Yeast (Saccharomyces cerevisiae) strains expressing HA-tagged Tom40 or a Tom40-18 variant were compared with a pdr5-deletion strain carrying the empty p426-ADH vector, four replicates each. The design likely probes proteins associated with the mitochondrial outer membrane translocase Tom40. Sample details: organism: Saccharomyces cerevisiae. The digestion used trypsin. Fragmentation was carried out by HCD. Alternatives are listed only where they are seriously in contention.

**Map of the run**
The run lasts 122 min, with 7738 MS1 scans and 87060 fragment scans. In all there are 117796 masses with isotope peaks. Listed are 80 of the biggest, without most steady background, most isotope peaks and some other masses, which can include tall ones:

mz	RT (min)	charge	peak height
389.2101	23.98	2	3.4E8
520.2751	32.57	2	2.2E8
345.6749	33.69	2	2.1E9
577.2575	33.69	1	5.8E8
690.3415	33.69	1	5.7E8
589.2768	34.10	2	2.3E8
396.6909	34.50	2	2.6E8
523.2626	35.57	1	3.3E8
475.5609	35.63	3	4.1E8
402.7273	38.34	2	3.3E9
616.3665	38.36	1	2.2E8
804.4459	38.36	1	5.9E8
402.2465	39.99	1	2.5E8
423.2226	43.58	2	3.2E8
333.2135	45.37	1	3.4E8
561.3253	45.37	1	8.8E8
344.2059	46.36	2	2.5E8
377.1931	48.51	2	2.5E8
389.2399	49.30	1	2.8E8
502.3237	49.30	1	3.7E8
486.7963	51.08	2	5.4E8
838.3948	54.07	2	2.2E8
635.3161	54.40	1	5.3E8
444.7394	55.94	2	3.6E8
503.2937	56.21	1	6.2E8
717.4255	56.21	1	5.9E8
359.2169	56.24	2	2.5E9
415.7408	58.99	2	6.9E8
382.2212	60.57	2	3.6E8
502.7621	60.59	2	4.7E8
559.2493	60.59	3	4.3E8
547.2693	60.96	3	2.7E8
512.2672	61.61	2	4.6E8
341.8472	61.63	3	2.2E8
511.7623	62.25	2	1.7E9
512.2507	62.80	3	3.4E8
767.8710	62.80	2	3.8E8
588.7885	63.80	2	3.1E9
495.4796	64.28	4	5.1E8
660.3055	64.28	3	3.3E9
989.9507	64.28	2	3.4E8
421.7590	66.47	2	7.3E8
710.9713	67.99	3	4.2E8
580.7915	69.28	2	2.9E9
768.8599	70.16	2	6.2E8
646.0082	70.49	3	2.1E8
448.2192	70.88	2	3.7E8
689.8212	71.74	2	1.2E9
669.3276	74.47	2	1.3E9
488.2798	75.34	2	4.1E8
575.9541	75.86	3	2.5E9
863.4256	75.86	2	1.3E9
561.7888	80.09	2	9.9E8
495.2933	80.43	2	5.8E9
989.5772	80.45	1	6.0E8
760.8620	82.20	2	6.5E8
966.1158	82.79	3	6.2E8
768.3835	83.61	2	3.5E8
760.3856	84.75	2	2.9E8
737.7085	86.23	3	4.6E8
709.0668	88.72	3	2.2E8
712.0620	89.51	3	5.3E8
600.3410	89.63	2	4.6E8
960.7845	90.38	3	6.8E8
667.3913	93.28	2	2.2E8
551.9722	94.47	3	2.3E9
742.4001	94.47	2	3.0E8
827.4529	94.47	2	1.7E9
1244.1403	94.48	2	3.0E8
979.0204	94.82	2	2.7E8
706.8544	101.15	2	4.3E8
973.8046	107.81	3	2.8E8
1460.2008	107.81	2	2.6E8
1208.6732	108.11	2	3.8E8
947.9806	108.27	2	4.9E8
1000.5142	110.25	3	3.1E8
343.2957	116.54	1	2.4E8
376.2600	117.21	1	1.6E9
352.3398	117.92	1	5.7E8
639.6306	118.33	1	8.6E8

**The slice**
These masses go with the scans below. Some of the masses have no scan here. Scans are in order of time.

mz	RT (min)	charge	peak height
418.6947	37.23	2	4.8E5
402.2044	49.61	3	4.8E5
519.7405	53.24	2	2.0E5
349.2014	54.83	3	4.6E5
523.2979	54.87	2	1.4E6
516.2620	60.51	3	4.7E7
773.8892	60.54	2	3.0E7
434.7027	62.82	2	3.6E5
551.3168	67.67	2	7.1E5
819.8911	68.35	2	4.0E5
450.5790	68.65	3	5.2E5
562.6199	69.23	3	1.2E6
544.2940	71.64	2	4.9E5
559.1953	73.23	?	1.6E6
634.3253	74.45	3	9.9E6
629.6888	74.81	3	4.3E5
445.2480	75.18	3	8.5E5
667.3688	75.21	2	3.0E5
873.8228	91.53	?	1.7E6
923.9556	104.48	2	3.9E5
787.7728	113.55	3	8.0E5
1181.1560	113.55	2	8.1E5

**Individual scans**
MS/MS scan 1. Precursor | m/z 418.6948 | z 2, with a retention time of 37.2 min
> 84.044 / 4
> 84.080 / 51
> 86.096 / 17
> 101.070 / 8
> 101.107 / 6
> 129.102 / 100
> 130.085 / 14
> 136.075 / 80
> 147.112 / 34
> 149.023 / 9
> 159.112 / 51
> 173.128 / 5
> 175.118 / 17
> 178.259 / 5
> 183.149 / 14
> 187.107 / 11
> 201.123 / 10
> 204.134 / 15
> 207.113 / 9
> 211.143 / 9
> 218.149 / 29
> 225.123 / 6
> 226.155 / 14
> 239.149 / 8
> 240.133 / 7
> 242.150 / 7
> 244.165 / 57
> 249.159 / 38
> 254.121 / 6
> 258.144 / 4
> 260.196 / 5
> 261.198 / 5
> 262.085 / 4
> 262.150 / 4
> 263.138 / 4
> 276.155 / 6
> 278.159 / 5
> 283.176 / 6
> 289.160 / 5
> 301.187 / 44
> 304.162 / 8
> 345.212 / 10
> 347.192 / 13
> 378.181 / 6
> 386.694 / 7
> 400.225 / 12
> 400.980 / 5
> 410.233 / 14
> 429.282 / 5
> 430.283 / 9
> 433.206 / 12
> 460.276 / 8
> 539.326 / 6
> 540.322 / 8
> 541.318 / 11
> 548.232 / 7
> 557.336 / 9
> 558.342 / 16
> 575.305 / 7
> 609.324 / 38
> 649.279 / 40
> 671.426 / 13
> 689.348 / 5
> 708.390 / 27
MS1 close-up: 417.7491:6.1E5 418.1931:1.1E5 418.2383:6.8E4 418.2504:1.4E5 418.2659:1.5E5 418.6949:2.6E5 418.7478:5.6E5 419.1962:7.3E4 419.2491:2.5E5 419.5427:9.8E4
Putative peptide: M(+15.99)NDIAEK (fairly confident, 90%)
Fragment ions: 147.11 is y1 +K, 276.16 is y2 +E, 347.19 is y3 +A, 460.28 is y4 +I, 575.31 is y5 +D, 689.35 is y6 +N, 262.09 is b2 +M(+15.99)N, 129.10 is y1-18, 130.09 is y1-17, 258.14 is y2-18, 386.69 is parent-64(2+), 84.04 is imm(E-18), 84.08 is imm(K-17), 86.10 is imm(L/I), 101.11 is imm(K)

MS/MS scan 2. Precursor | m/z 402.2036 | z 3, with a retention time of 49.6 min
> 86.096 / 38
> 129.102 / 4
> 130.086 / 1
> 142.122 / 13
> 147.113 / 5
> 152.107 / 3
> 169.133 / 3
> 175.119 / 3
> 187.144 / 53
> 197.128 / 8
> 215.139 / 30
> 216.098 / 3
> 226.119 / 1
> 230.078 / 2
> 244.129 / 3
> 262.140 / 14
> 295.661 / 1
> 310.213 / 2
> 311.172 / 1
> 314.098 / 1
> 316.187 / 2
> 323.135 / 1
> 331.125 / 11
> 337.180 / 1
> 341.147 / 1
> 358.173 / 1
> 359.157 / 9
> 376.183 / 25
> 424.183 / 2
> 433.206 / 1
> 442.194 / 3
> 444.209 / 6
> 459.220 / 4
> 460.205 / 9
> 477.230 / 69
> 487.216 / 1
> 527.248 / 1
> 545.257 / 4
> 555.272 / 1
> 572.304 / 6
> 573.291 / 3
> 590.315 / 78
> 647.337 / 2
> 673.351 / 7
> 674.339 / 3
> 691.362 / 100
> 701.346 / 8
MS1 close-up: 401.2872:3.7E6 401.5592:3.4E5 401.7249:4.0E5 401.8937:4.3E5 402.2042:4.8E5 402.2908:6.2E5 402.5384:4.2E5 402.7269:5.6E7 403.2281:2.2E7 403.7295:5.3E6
Putative peptide: not identified

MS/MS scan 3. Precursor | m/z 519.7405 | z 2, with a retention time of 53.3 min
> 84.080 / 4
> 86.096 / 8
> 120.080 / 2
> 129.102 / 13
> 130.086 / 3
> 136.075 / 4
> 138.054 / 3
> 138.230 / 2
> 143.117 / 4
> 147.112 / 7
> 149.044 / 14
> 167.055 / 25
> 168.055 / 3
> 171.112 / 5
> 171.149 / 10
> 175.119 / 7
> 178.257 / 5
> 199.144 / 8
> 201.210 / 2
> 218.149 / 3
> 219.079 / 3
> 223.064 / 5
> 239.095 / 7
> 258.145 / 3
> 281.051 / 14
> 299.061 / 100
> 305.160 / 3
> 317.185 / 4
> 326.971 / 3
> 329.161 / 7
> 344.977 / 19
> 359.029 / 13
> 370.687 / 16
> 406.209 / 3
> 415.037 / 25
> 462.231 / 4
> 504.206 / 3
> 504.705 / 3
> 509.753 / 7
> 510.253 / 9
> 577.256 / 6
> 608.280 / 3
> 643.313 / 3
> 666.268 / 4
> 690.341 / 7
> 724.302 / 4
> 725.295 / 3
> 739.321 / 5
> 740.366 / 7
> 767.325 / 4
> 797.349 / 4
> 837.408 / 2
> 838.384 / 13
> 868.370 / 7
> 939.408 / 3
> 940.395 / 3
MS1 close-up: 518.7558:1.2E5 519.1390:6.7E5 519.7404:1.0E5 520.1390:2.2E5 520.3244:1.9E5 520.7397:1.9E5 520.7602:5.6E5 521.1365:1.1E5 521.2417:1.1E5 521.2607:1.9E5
Putative peptide: KEGFDADEK (leaning, 65%)
Fragment ions: 147.11 is y1 +K, 724.30 is y6, 258.15 is b2 +KE, 462.23 is b4 +GF, 577.26 is b5 +D, 129.10 is y1-18, 130.09 is y1-17, 84.08 is imm(K-17), 120.08 is imm(F)

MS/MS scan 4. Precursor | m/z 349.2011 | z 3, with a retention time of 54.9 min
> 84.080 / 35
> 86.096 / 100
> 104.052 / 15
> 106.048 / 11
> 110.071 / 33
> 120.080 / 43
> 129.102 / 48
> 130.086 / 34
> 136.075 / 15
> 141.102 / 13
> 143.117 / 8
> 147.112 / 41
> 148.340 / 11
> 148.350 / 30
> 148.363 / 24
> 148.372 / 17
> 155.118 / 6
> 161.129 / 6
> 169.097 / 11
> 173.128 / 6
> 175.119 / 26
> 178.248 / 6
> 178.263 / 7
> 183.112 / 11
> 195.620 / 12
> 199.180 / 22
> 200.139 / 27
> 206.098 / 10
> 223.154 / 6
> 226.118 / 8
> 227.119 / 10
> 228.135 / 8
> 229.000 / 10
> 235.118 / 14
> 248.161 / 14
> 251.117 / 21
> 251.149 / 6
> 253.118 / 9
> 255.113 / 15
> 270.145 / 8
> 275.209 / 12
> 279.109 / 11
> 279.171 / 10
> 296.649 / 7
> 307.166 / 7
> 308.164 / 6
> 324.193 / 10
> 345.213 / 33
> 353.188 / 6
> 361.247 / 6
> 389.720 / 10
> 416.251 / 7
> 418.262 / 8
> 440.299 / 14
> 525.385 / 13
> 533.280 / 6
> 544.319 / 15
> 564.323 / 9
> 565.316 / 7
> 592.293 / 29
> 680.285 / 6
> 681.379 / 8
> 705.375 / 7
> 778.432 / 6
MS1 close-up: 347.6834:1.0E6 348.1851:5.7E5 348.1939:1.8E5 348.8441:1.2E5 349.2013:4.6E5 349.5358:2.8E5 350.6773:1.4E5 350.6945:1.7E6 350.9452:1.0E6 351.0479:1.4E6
Putative peptide: NIILSDDKK (confident, 99%)
Fragment ions: 147.11 is y1 +K, 275.21 is y2 +K, 195.62 is y3(2+) +D, 592.29 is y5 +SD, 296.65 is y5(2+), 705.38 is y6 +L, 353.19 is y6(2+), 228.14 is b2 +NI, 129.10 is y1-18, 130.09 is y1-17, 324.19 is b3-17, 200.14 is a2, 84.08 is imm(K-17), 86.10 is imm(L/I)

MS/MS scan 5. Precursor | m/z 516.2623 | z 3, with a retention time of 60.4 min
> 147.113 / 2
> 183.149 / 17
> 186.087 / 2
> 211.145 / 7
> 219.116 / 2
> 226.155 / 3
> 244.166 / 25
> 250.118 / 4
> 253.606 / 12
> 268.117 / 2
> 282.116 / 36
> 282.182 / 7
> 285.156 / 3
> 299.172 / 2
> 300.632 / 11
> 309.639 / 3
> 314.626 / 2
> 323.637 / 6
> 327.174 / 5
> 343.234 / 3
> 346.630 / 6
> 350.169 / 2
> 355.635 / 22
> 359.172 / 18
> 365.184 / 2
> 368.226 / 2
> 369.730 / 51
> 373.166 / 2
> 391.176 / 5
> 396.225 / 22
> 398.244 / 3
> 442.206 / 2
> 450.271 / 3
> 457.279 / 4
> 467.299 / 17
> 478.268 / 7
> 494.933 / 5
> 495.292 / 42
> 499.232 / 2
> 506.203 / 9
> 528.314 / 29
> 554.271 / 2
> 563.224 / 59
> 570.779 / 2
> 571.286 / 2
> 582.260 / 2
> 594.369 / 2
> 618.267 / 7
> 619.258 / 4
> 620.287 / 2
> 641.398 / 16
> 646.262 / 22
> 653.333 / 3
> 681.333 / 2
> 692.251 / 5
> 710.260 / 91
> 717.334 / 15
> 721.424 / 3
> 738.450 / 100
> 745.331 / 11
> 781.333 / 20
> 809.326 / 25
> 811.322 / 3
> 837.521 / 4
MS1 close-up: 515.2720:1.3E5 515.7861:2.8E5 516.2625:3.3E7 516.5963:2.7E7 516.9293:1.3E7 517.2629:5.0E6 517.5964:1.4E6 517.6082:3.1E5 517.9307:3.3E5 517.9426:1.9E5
Putative peptide: RSM(+15.99)DGM(+15.99)VPIANVPK (confident, 99%)
Fragment ions: 147.11 is y1 +K, 244.17 is y2 +P, 343.23 is y3 +V, 457.28 is y4 +N, 528.31 is y5 +A, 641.40 is y6 +I, 738.45 is y7 +P, 369.73 is y7(2+), 837.52 is y8 +V, 391.18 is b3 +RSM(+15.99), 506.20 is b4 +D, 253.61 is b4(2+), 563.22 is b5 +G, 282.12 is b5(2+), 710.26 is b6 +M(+15.99), 355.64 is b6(2+), 809.33 is b7 +V, 226.16 is y2-18, 721.42 is y7-17, 373.17 is b3-18, 442.21 is b4-64, 646.26 is b6-64, 692.25 is b6-18, 346.63 is b6-18(2+), 745.33 is b7-64, 781.33 is a7, 494.93 is parent-64(3+), 183.15 is int PI-28, 186.09 is int AN, 211.15 is int PI, 282.18 is int PIA, 285.16 is int ANV, 299.17 is int IAN, 396.23 is int PIAN, 495.29 is int PIANV

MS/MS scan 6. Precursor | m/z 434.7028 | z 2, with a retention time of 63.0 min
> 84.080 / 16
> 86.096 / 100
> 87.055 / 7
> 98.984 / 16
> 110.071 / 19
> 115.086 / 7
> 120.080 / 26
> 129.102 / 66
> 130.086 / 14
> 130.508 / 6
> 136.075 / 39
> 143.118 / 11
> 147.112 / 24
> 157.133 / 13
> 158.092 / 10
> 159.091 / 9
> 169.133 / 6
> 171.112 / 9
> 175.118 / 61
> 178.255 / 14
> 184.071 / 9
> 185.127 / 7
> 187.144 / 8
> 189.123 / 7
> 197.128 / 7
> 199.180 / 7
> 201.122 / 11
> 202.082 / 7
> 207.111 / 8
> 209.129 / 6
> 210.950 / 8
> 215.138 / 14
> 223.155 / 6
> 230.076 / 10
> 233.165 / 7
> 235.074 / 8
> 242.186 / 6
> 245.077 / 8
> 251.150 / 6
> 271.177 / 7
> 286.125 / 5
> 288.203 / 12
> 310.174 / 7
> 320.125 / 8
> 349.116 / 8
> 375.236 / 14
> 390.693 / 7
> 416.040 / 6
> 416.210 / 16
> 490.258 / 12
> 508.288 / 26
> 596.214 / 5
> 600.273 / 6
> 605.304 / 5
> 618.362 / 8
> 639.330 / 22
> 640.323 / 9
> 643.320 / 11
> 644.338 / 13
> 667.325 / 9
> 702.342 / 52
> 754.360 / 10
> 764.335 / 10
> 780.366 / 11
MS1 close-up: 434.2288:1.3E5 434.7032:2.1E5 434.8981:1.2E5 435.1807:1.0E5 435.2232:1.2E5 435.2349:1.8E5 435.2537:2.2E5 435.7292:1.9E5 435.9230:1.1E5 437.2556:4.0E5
Putative peptide: NDMGYIR (fairly confident, 95%)
Fragment ions: 175.12 is y1 +R, 288.20 is y2 +I, 508.29 is y4 +GY, 639.33 is y5 +M, 754.36 is y6 +D, 230.08 is b2 +ND, 158.09 is y1-17, 271.18 is y2-17, 87.06 is a1, 202.08 is a2, 86.10 is imm(L/I), 136.08 is imm(Y)

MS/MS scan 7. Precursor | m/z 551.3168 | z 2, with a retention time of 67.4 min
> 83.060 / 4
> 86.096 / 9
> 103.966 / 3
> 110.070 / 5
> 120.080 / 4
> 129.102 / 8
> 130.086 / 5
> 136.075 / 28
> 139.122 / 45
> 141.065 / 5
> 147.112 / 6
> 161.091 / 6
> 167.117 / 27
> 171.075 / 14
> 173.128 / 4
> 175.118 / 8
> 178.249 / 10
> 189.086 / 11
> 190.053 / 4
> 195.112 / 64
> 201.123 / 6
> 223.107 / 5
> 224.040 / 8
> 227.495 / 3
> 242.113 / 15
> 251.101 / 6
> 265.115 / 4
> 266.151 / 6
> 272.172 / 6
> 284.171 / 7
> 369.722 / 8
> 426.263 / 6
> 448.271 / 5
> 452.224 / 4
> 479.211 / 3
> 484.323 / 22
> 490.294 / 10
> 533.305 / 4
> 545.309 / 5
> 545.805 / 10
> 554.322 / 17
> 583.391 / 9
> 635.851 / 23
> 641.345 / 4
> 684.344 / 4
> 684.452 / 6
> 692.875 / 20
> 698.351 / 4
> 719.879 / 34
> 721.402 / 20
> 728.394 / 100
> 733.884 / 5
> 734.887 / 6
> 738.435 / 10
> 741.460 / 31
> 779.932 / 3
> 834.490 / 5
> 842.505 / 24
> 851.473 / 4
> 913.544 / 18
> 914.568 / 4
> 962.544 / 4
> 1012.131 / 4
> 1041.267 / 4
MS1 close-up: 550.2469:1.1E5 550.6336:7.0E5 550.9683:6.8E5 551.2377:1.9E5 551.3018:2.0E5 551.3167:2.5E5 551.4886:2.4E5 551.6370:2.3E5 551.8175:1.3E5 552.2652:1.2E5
Putative peptide: STATGTVPVLR (confident, 99%)
Fragment ions: 175.12 is y1 +R, 484.32 is y4 +PVL, 583.39 is y5 +V, 741.46 is y7 +GT, 842.51 is y8 +T, 913.54 is y9 +A, 189.09 is b2 +ST, 448.27 is y9-18(2+), 171.08 is b2-18, 242.11 is b3-18, 161.09 is a2, 86.10 is imm(L/I)

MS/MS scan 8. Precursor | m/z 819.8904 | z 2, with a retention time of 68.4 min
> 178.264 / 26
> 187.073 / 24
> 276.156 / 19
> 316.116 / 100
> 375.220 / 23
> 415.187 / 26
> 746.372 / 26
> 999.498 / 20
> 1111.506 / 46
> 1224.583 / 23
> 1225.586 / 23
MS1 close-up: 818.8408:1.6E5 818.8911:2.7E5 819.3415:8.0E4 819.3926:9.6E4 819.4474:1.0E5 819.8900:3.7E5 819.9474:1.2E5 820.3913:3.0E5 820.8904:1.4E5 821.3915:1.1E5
Putative peptide: DAEVLNC[+71.0371]M[+15.9949]TTVVEK (fairly confident, 90%)
Fragment ions: 276.16 is y2 +EK, 375.22 is y3 +V, 1111.51 is y9, 1224.58 is y10 +L, 187.07 is b2 +DA, 316.12 is b3 +E, 415.19 is b4 +V, 1225.59 is y10+i

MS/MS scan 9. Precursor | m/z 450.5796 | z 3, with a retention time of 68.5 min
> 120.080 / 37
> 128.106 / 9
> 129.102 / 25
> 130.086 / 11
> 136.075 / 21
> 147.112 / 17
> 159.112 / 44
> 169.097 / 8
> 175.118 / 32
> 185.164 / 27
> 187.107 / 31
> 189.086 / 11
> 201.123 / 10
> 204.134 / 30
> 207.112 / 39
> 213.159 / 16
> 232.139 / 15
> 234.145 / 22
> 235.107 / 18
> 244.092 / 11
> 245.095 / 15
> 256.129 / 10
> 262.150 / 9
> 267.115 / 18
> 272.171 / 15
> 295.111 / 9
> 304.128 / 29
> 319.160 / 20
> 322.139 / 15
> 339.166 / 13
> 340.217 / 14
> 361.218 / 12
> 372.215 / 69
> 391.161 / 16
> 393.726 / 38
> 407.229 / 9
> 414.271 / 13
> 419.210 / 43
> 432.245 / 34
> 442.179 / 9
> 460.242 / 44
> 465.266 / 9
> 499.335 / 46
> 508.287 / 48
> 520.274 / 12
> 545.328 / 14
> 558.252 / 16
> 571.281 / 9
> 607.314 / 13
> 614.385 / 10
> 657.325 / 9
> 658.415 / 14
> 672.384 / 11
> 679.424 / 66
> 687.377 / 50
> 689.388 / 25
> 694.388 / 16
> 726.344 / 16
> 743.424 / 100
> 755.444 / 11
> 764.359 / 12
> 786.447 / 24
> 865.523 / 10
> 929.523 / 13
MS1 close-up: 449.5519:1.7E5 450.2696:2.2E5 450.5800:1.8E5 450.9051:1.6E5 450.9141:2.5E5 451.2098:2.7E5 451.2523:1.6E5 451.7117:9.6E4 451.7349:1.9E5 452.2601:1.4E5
Putative peptide: VSSFSVPM(+15.99)PVKR (fairly confident, 90%)
Fragment ions: 175.12 is y1 +R, 499.34 is y4 +PVK, 743.42 is y6 +PM(+15.99), 372.22 is y6(2+), 929.52 is y8 +SV, 465.27 is y8(2+), 187.11 is b2 +VS, 607.31 is b6, 679.42 is y6-64, 340.22 is y6-64(2+), 865.52 is y8-64, 169.10 is b2-18, 256.13 is b3-18, 159.11 is a2, 304.13 is int SSF-18, 322.14 is int SSF, 120.08 is imm(F)

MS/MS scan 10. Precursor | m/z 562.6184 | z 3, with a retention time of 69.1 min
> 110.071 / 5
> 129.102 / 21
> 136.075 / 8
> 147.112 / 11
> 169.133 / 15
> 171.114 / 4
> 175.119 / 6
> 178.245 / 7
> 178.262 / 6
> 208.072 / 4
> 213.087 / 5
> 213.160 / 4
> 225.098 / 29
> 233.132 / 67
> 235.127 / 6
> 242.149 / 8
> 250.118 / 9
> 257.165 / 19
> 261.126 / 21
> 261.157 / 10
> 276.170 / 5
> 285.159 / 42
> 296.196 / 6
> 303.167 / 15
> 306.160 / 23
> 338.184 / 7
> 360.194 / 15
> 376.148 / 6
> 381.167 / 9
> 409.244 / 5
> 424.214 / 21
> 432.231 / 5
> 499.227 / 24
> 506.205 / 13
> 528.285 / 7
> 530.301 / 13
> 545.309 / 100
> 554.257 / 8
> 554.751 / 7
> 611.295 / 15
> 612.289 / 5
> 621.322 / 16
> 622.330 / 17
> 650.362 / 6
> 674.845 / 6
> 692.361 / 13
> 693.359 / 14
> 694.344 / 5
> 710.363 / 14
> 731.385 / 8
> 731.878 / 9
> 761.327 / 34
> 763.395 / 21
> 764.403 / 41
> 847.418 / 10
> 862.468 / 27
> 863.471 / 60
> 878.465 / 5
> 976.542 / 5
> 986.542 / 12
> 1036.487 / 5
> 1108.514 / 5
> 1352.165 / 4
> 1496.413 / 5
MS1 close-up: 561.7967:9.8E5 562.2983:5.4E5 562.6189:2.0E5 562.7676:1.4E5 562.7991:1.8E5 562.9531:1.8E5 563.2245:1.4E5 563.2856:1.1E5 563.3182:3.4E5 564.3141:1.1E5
Putative peptide: SHIQIAFKPNEDMR (confident, 99%)
Fragment ions: 175.12 is y1 +R, 306.16 is y2 +M, 761.33 is y6, 381.17 is y6(2+), 1036.49 is y8 +FK, 674.85 is y11(2+) +QIA, 731.39 is y12(2+) +I, 225.10 is b2 +SH, 338.18 is b3 +I, 650.36 is b6 +QIA, 110.07 is imm(H)

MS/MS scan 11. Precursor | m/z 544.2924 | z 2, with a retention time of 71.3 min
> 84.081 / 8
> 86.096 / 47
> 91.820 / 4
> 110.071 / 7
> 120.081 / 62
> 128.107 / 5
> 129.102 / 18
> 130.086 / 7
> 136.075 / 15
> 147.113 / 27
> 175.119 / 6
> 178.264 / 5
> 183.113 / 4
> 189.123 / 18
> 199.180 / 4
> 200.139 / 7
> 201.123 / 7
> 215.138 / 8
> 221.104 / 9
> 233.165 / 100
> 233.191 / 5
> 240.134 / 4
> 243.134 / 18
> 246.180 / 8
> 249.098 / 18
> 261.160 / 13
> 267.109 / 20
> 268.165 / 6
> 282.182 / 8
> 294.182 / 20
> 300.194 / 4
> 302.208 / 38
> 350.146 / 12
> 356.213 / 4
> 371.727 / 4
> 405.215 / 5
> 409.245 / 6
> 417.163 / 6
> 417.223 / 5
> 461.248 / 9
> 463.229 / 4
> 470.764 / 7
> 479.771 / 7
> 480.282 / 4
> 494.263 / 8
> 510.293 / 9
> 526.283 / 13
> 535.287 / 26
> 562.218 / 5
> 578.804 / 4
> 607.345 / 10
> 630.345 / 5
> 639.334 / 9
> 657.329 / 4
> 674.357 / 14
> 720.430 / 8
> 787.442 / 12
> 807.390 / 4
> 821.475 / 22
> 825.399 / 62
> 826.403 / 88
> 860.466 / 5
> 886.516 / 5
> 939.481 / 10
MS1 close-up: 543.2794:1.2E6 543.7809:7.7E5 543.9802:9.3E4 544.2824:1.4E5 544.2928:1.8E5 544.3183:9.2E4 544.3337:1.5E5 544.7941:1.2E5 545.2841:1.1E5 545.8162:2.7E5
Putative peptide: EHTIIAEFK (confident, 99%)
Fragment ions: 147.11 is y1 +K, 294.18 is y2 +F, 494.26 is y4 +AE, 607.35 is y5 +I, 720.43 is y6 +I, 821.48 is y7 +T, 479.77 is y8(2+) +H, 267.11 is b2 +EH, 129.10 is y1-18, 130.09 is y1-17, 405.22 is y3-18, 470.76 is y8-18(2+), 249.10 is b2-18, 350.15 is b3-18, 463.23 is b4-18, 535.29 is parent-18(2+), 84.08 is imm(K-17), 86.10 is imm(L/I), 110.07 is imm(H), 120.08 is imm(F)

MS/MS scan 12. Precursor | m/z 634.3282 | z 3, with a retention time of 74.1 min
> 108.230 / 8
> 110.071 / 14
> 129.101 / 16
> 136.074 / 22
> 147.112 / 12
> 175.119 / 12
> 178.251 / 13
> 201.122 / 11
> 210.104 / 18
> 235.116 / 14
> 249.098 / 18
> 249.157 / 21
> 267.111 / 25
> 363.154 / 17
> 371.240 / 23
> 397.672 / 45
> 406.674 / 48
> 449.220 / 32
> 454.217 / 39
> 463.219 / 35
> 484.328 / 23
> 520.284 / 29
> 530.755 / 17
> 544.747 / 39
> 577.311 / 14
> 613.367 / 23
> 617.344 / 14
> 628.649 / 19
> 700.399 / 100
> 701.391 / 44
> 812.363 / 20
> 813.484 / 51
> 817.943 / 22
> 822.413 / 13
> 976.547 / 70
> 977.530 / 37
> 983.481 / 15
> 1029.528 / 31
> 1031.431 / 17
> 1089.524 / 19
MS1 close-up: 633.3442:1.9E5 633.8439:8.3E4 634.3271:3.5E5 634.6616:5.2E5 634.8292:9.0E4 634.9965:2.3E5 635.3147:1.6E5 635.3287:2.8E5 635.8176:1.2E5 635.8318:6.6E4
Putative peptide: (+42.01)-SHPHSHSIYLSELPVR (confident, 99%)
Fragment ions: 175.12 is y1 +R, 371.24 is y3 +PV, 484.33 is y4 +L, 613.37 is y5 +E, 700.40 is y6 +S, 813.48 is y7 +L, 976.55 is y8 +Y, 817.94 is y14(2+), 267.11 is b2 +(+42.01)-SH, 363.15 is b6(2+), 406.67 is b7(2+) +S, 463.22 is b8(2+) +I, 544.75 is b9(2+) +Y, 249.10 is b2-18, 397.67 is b7-18(2+), 454.22 is b8-18(2+), 628.65 is parent-17(3+), 201.12 is int SI, 110.07 is imm(H), 136.07 is imm(Y)

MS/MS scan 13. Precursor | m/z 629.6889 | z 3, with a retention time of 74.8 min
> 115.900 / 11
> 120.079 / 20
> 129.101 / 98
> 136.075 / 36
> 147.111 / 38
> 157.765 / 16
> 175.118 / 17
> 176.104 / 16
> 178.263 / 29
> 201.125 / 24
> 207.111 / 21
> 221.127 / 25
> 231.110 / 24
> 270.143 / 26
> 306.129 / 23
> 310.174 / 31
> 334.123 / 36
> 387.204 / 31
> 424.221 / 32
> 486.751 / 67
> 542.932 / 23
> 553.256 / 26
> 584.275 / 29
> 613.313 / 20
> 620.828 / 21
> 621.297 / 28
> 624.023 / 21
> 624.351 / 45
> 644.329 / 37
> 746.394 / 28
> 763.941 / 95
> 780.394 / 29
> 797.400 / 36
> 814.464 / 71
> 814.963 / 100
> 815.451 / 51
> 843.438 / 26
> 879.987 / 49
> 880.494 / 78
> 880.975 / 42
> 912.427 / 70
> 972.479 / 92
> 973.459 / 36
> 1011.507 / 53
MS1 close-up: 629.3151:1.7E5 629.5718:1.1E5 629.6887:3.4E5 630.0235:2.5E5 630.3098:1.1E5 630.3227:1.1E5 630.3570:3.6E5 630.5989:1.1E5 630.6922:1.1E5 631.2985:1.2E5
Putative peptide: KMTPALNRPVLLENYK (fairly confident, 90%)
Fragment ions: 147.11 is y1 +K, 310.17 is y2 +Y, 424.22 is y3 +N, 553.26 is y4 +E, 763.94 is y13(2+), 814.46 is y14(2+) +T, 879.99 is y15(2+) +M, 129.10 is y1-18, 624.35 is b6-18, 624.02 is parent-17(3+), 270.14 is int TPA, 136.08 is imm(Y), 814.96 is y14(2+)+i, 880.49 is y15(2+)+i

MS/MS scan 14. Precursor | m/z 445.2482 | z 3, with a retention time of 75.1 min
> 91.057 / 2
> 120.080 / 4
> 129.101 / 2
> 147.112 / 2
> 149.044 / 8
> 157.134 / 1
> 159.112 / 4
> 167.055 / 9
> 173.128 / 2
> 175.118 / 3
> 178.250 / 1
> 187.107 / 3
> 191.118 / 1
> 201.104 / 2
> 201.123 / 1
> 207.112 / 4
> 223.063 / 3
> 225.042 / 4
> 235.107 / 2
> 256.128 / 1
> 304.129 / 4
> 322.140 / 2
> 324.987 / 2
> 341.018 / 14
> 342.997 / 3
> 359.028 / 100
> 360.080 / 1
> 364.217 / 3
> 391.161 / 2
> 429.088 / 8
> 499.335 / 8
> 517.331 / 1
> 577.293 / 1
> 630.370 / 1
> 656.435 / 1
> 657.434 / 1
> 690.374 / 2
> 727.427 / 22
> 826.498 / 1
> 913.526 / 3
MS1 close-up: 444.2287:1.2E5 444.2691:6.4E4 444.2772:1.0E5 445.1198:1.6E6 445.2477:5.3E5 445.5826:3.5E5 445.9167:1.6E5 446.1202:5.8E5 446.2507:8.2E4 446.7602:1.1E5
Against scan 9, the neutral mass is about 15.99 Da lighter. The peaks in common include that scan's b2, y1 and y4. Shifted by that mass, divided by the ion's charge: that scan's y6 to 727.43, y6(2+) to 364.22, y8 to 913.53.
Putative peptide: VSSFSVPMPVKR (confident, 99%)
Fragment ions: 175.12 is y1 +R, 499.34 is y4 +PVK, 630.37 is y5 +M, 727.43 is y6 +P, 364.22 is y6(2+), 826.50 is y7 +V, 913.53 is y8 +S, 187.11 is b2 +VS, 256.13 is b3-18, 159.11 is a2, 304.13 is int SSF-18, 322.14 is int SSF, 120.08 is imm(F)

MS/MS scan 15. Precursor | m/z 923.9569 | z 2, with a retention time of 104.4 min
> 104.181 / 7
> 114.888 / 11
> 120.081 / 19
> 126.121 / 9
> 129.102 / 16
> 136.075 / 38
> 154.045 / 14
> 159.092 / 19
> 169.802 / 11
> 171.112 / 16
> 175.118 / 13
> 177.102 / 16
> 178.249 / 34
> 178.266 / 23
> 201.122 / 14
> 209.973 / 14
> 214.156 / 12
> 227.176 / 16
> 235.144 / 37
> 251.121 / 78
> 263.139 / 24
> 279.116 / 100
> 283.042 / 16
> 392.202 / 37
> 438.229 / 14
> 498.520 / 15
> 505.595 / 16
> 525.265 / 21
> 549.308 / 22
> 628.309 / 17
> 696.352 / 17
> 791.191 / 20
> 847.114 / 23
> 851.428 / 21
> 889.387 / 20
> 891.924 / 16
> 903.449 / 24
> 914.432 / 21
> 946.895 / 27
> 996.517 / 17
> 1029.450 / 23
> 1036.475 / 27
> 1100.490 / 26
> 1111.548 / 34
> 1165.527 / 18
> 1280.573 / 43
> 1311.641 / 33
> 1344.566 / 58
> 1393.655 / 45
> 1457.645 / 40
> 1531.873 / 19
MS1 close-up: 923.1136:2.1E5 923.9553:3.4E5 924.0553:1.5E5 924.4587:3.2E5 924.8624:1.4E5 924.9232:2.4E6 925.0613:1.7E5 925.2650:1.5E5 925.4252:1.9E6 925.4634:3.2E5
Putative peptide: YVSWSLDGQYVALMSK (fairly confident, 85%)
Fragment ions: 549.31 is y5, 996.52 is y9, 1111.55 is y10 +D, 263.14 is b2 +YV, 1036.48 is b9, 129.10 is y1-18, 235.14 is a2, 136.08 is imm(Y), 159.09 is imm(W)

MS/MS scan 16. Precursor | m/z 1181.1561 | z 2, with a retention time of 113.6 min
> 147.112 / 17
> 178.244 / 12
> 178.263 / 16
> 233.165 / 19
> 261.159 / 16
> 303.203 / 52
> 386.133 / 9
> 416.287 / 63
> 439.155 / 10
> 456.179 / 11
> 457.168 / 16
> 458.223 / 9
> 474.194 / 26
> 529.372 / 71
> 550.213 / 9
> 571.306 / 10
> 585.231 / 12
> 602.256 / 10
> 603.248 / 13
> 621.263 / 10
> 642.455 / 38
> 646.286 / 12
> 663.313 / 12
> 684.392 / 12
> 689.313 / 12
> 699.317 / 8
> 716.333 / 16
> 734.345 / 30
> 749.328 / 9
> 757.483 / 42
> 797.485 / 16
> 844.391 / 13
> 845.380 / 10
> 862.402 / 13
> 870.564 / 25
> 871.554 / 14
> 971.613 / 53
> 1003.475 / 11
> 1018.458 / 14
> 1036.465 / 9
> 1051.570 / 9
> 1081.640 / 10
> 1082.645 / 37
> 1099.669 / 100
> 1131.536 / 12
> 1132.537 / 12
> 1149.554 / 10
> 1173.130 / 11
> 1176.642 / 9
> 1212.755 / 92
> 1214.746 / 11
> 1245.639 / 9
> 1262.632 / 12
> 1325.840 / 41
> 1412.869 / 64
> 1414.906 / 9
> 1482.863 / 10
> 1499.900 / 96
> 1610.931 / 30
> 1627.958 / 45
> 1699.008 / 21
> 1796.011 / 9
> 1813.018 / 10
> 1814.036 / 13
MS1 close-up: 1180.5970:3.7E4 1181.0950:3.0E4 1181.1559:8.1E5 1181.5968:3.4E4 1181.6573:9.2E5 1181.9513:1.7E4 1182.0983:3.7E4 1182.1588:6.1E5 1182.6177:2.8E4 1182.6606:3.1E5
Putative peptide: IFSGGSNAQSSLIQTLDILLGVK (confident, 99%)
Fragment ions: 147.11 is y1 +K, 303.20 is y3 +GV, 416.29 is y4 +L, 529.37 is y5 +L, 642.46 is y6 +I, 757.48 is y7 +D, 870.56 is y8 +L, 971.61 is y9 +T, 1099.67 is y10 +Q, 1212.76 is y11 +I, 1325.84 is y12 +L, 1412.87 is y13 +S, 1499.90 is y14 +S, 1627.96 is y15 +Q, 1699.01 is y16 +A, 261.16 is b2 +IF, 663.31 is b7, 734.35 is b8 +A, 862.40 is b9 +Q, 1036.47 is b11 +SS, 1149.55 is b12 +L, 1262.63 is b13 +I, 1082.65 is y10-17, 1482.86 is y14-17, 1610.93 is y15-17, 1796.01 is y17-17, 646.29 is b7-17, 716.33 is b8-18, 844.39 is b9-18, 845.38 is b9-17, 1018.46 is b11-18, 1131.54 is b12-18, 1132.54 is b12-17, 233.17 is a2, 458.22 is int QTLD

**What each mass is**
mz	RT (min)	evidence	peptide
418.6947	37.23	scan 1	M(+15.99)NDIAEK
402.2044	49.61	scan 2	unknown
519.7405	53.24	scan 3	KEGFDADEK (uncertain)
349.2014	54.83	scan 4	NIILSDDKK
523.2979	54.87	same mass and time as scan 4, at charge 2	NIILSDDKK
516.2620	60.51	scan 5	RSM(+15.99)DGM(+15.99)VPIANVPK
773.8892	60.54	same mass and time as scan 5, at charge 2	RSM(+15.99)DGM(+15.99)VPIANVPK
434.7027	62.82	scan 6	NDMGYIR
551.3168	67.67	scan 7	STATGTVPVLR
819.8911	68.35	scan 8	DAEVLNC[+71.0371]M[+15.9949]TTVVEK
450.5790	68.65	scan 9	VSSFSVPM(+15.99)PVKR
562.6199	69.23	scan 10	SHIQIAFKPNEDMR
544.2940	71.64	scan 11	EHTIIAEFK
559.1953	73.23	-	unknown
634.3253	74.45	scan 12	(+42.01)-SHPHSHSIYLSELPVR
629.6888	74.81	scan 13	KMTPALNRPVLLENYK
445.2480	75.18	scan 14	VSSFSVPMPVKR
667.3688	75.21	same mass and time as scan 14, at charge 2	VSSFSVPMPVKR
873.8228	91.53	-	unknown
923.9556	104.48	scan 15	YVSWSLDGQYVALMSK
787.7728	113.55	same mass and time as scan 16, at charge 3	IFSGGSNAQSSLIQTLDILLGVK
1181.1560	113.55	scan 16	IFSGGSNAQSSLIQTLDILLGVK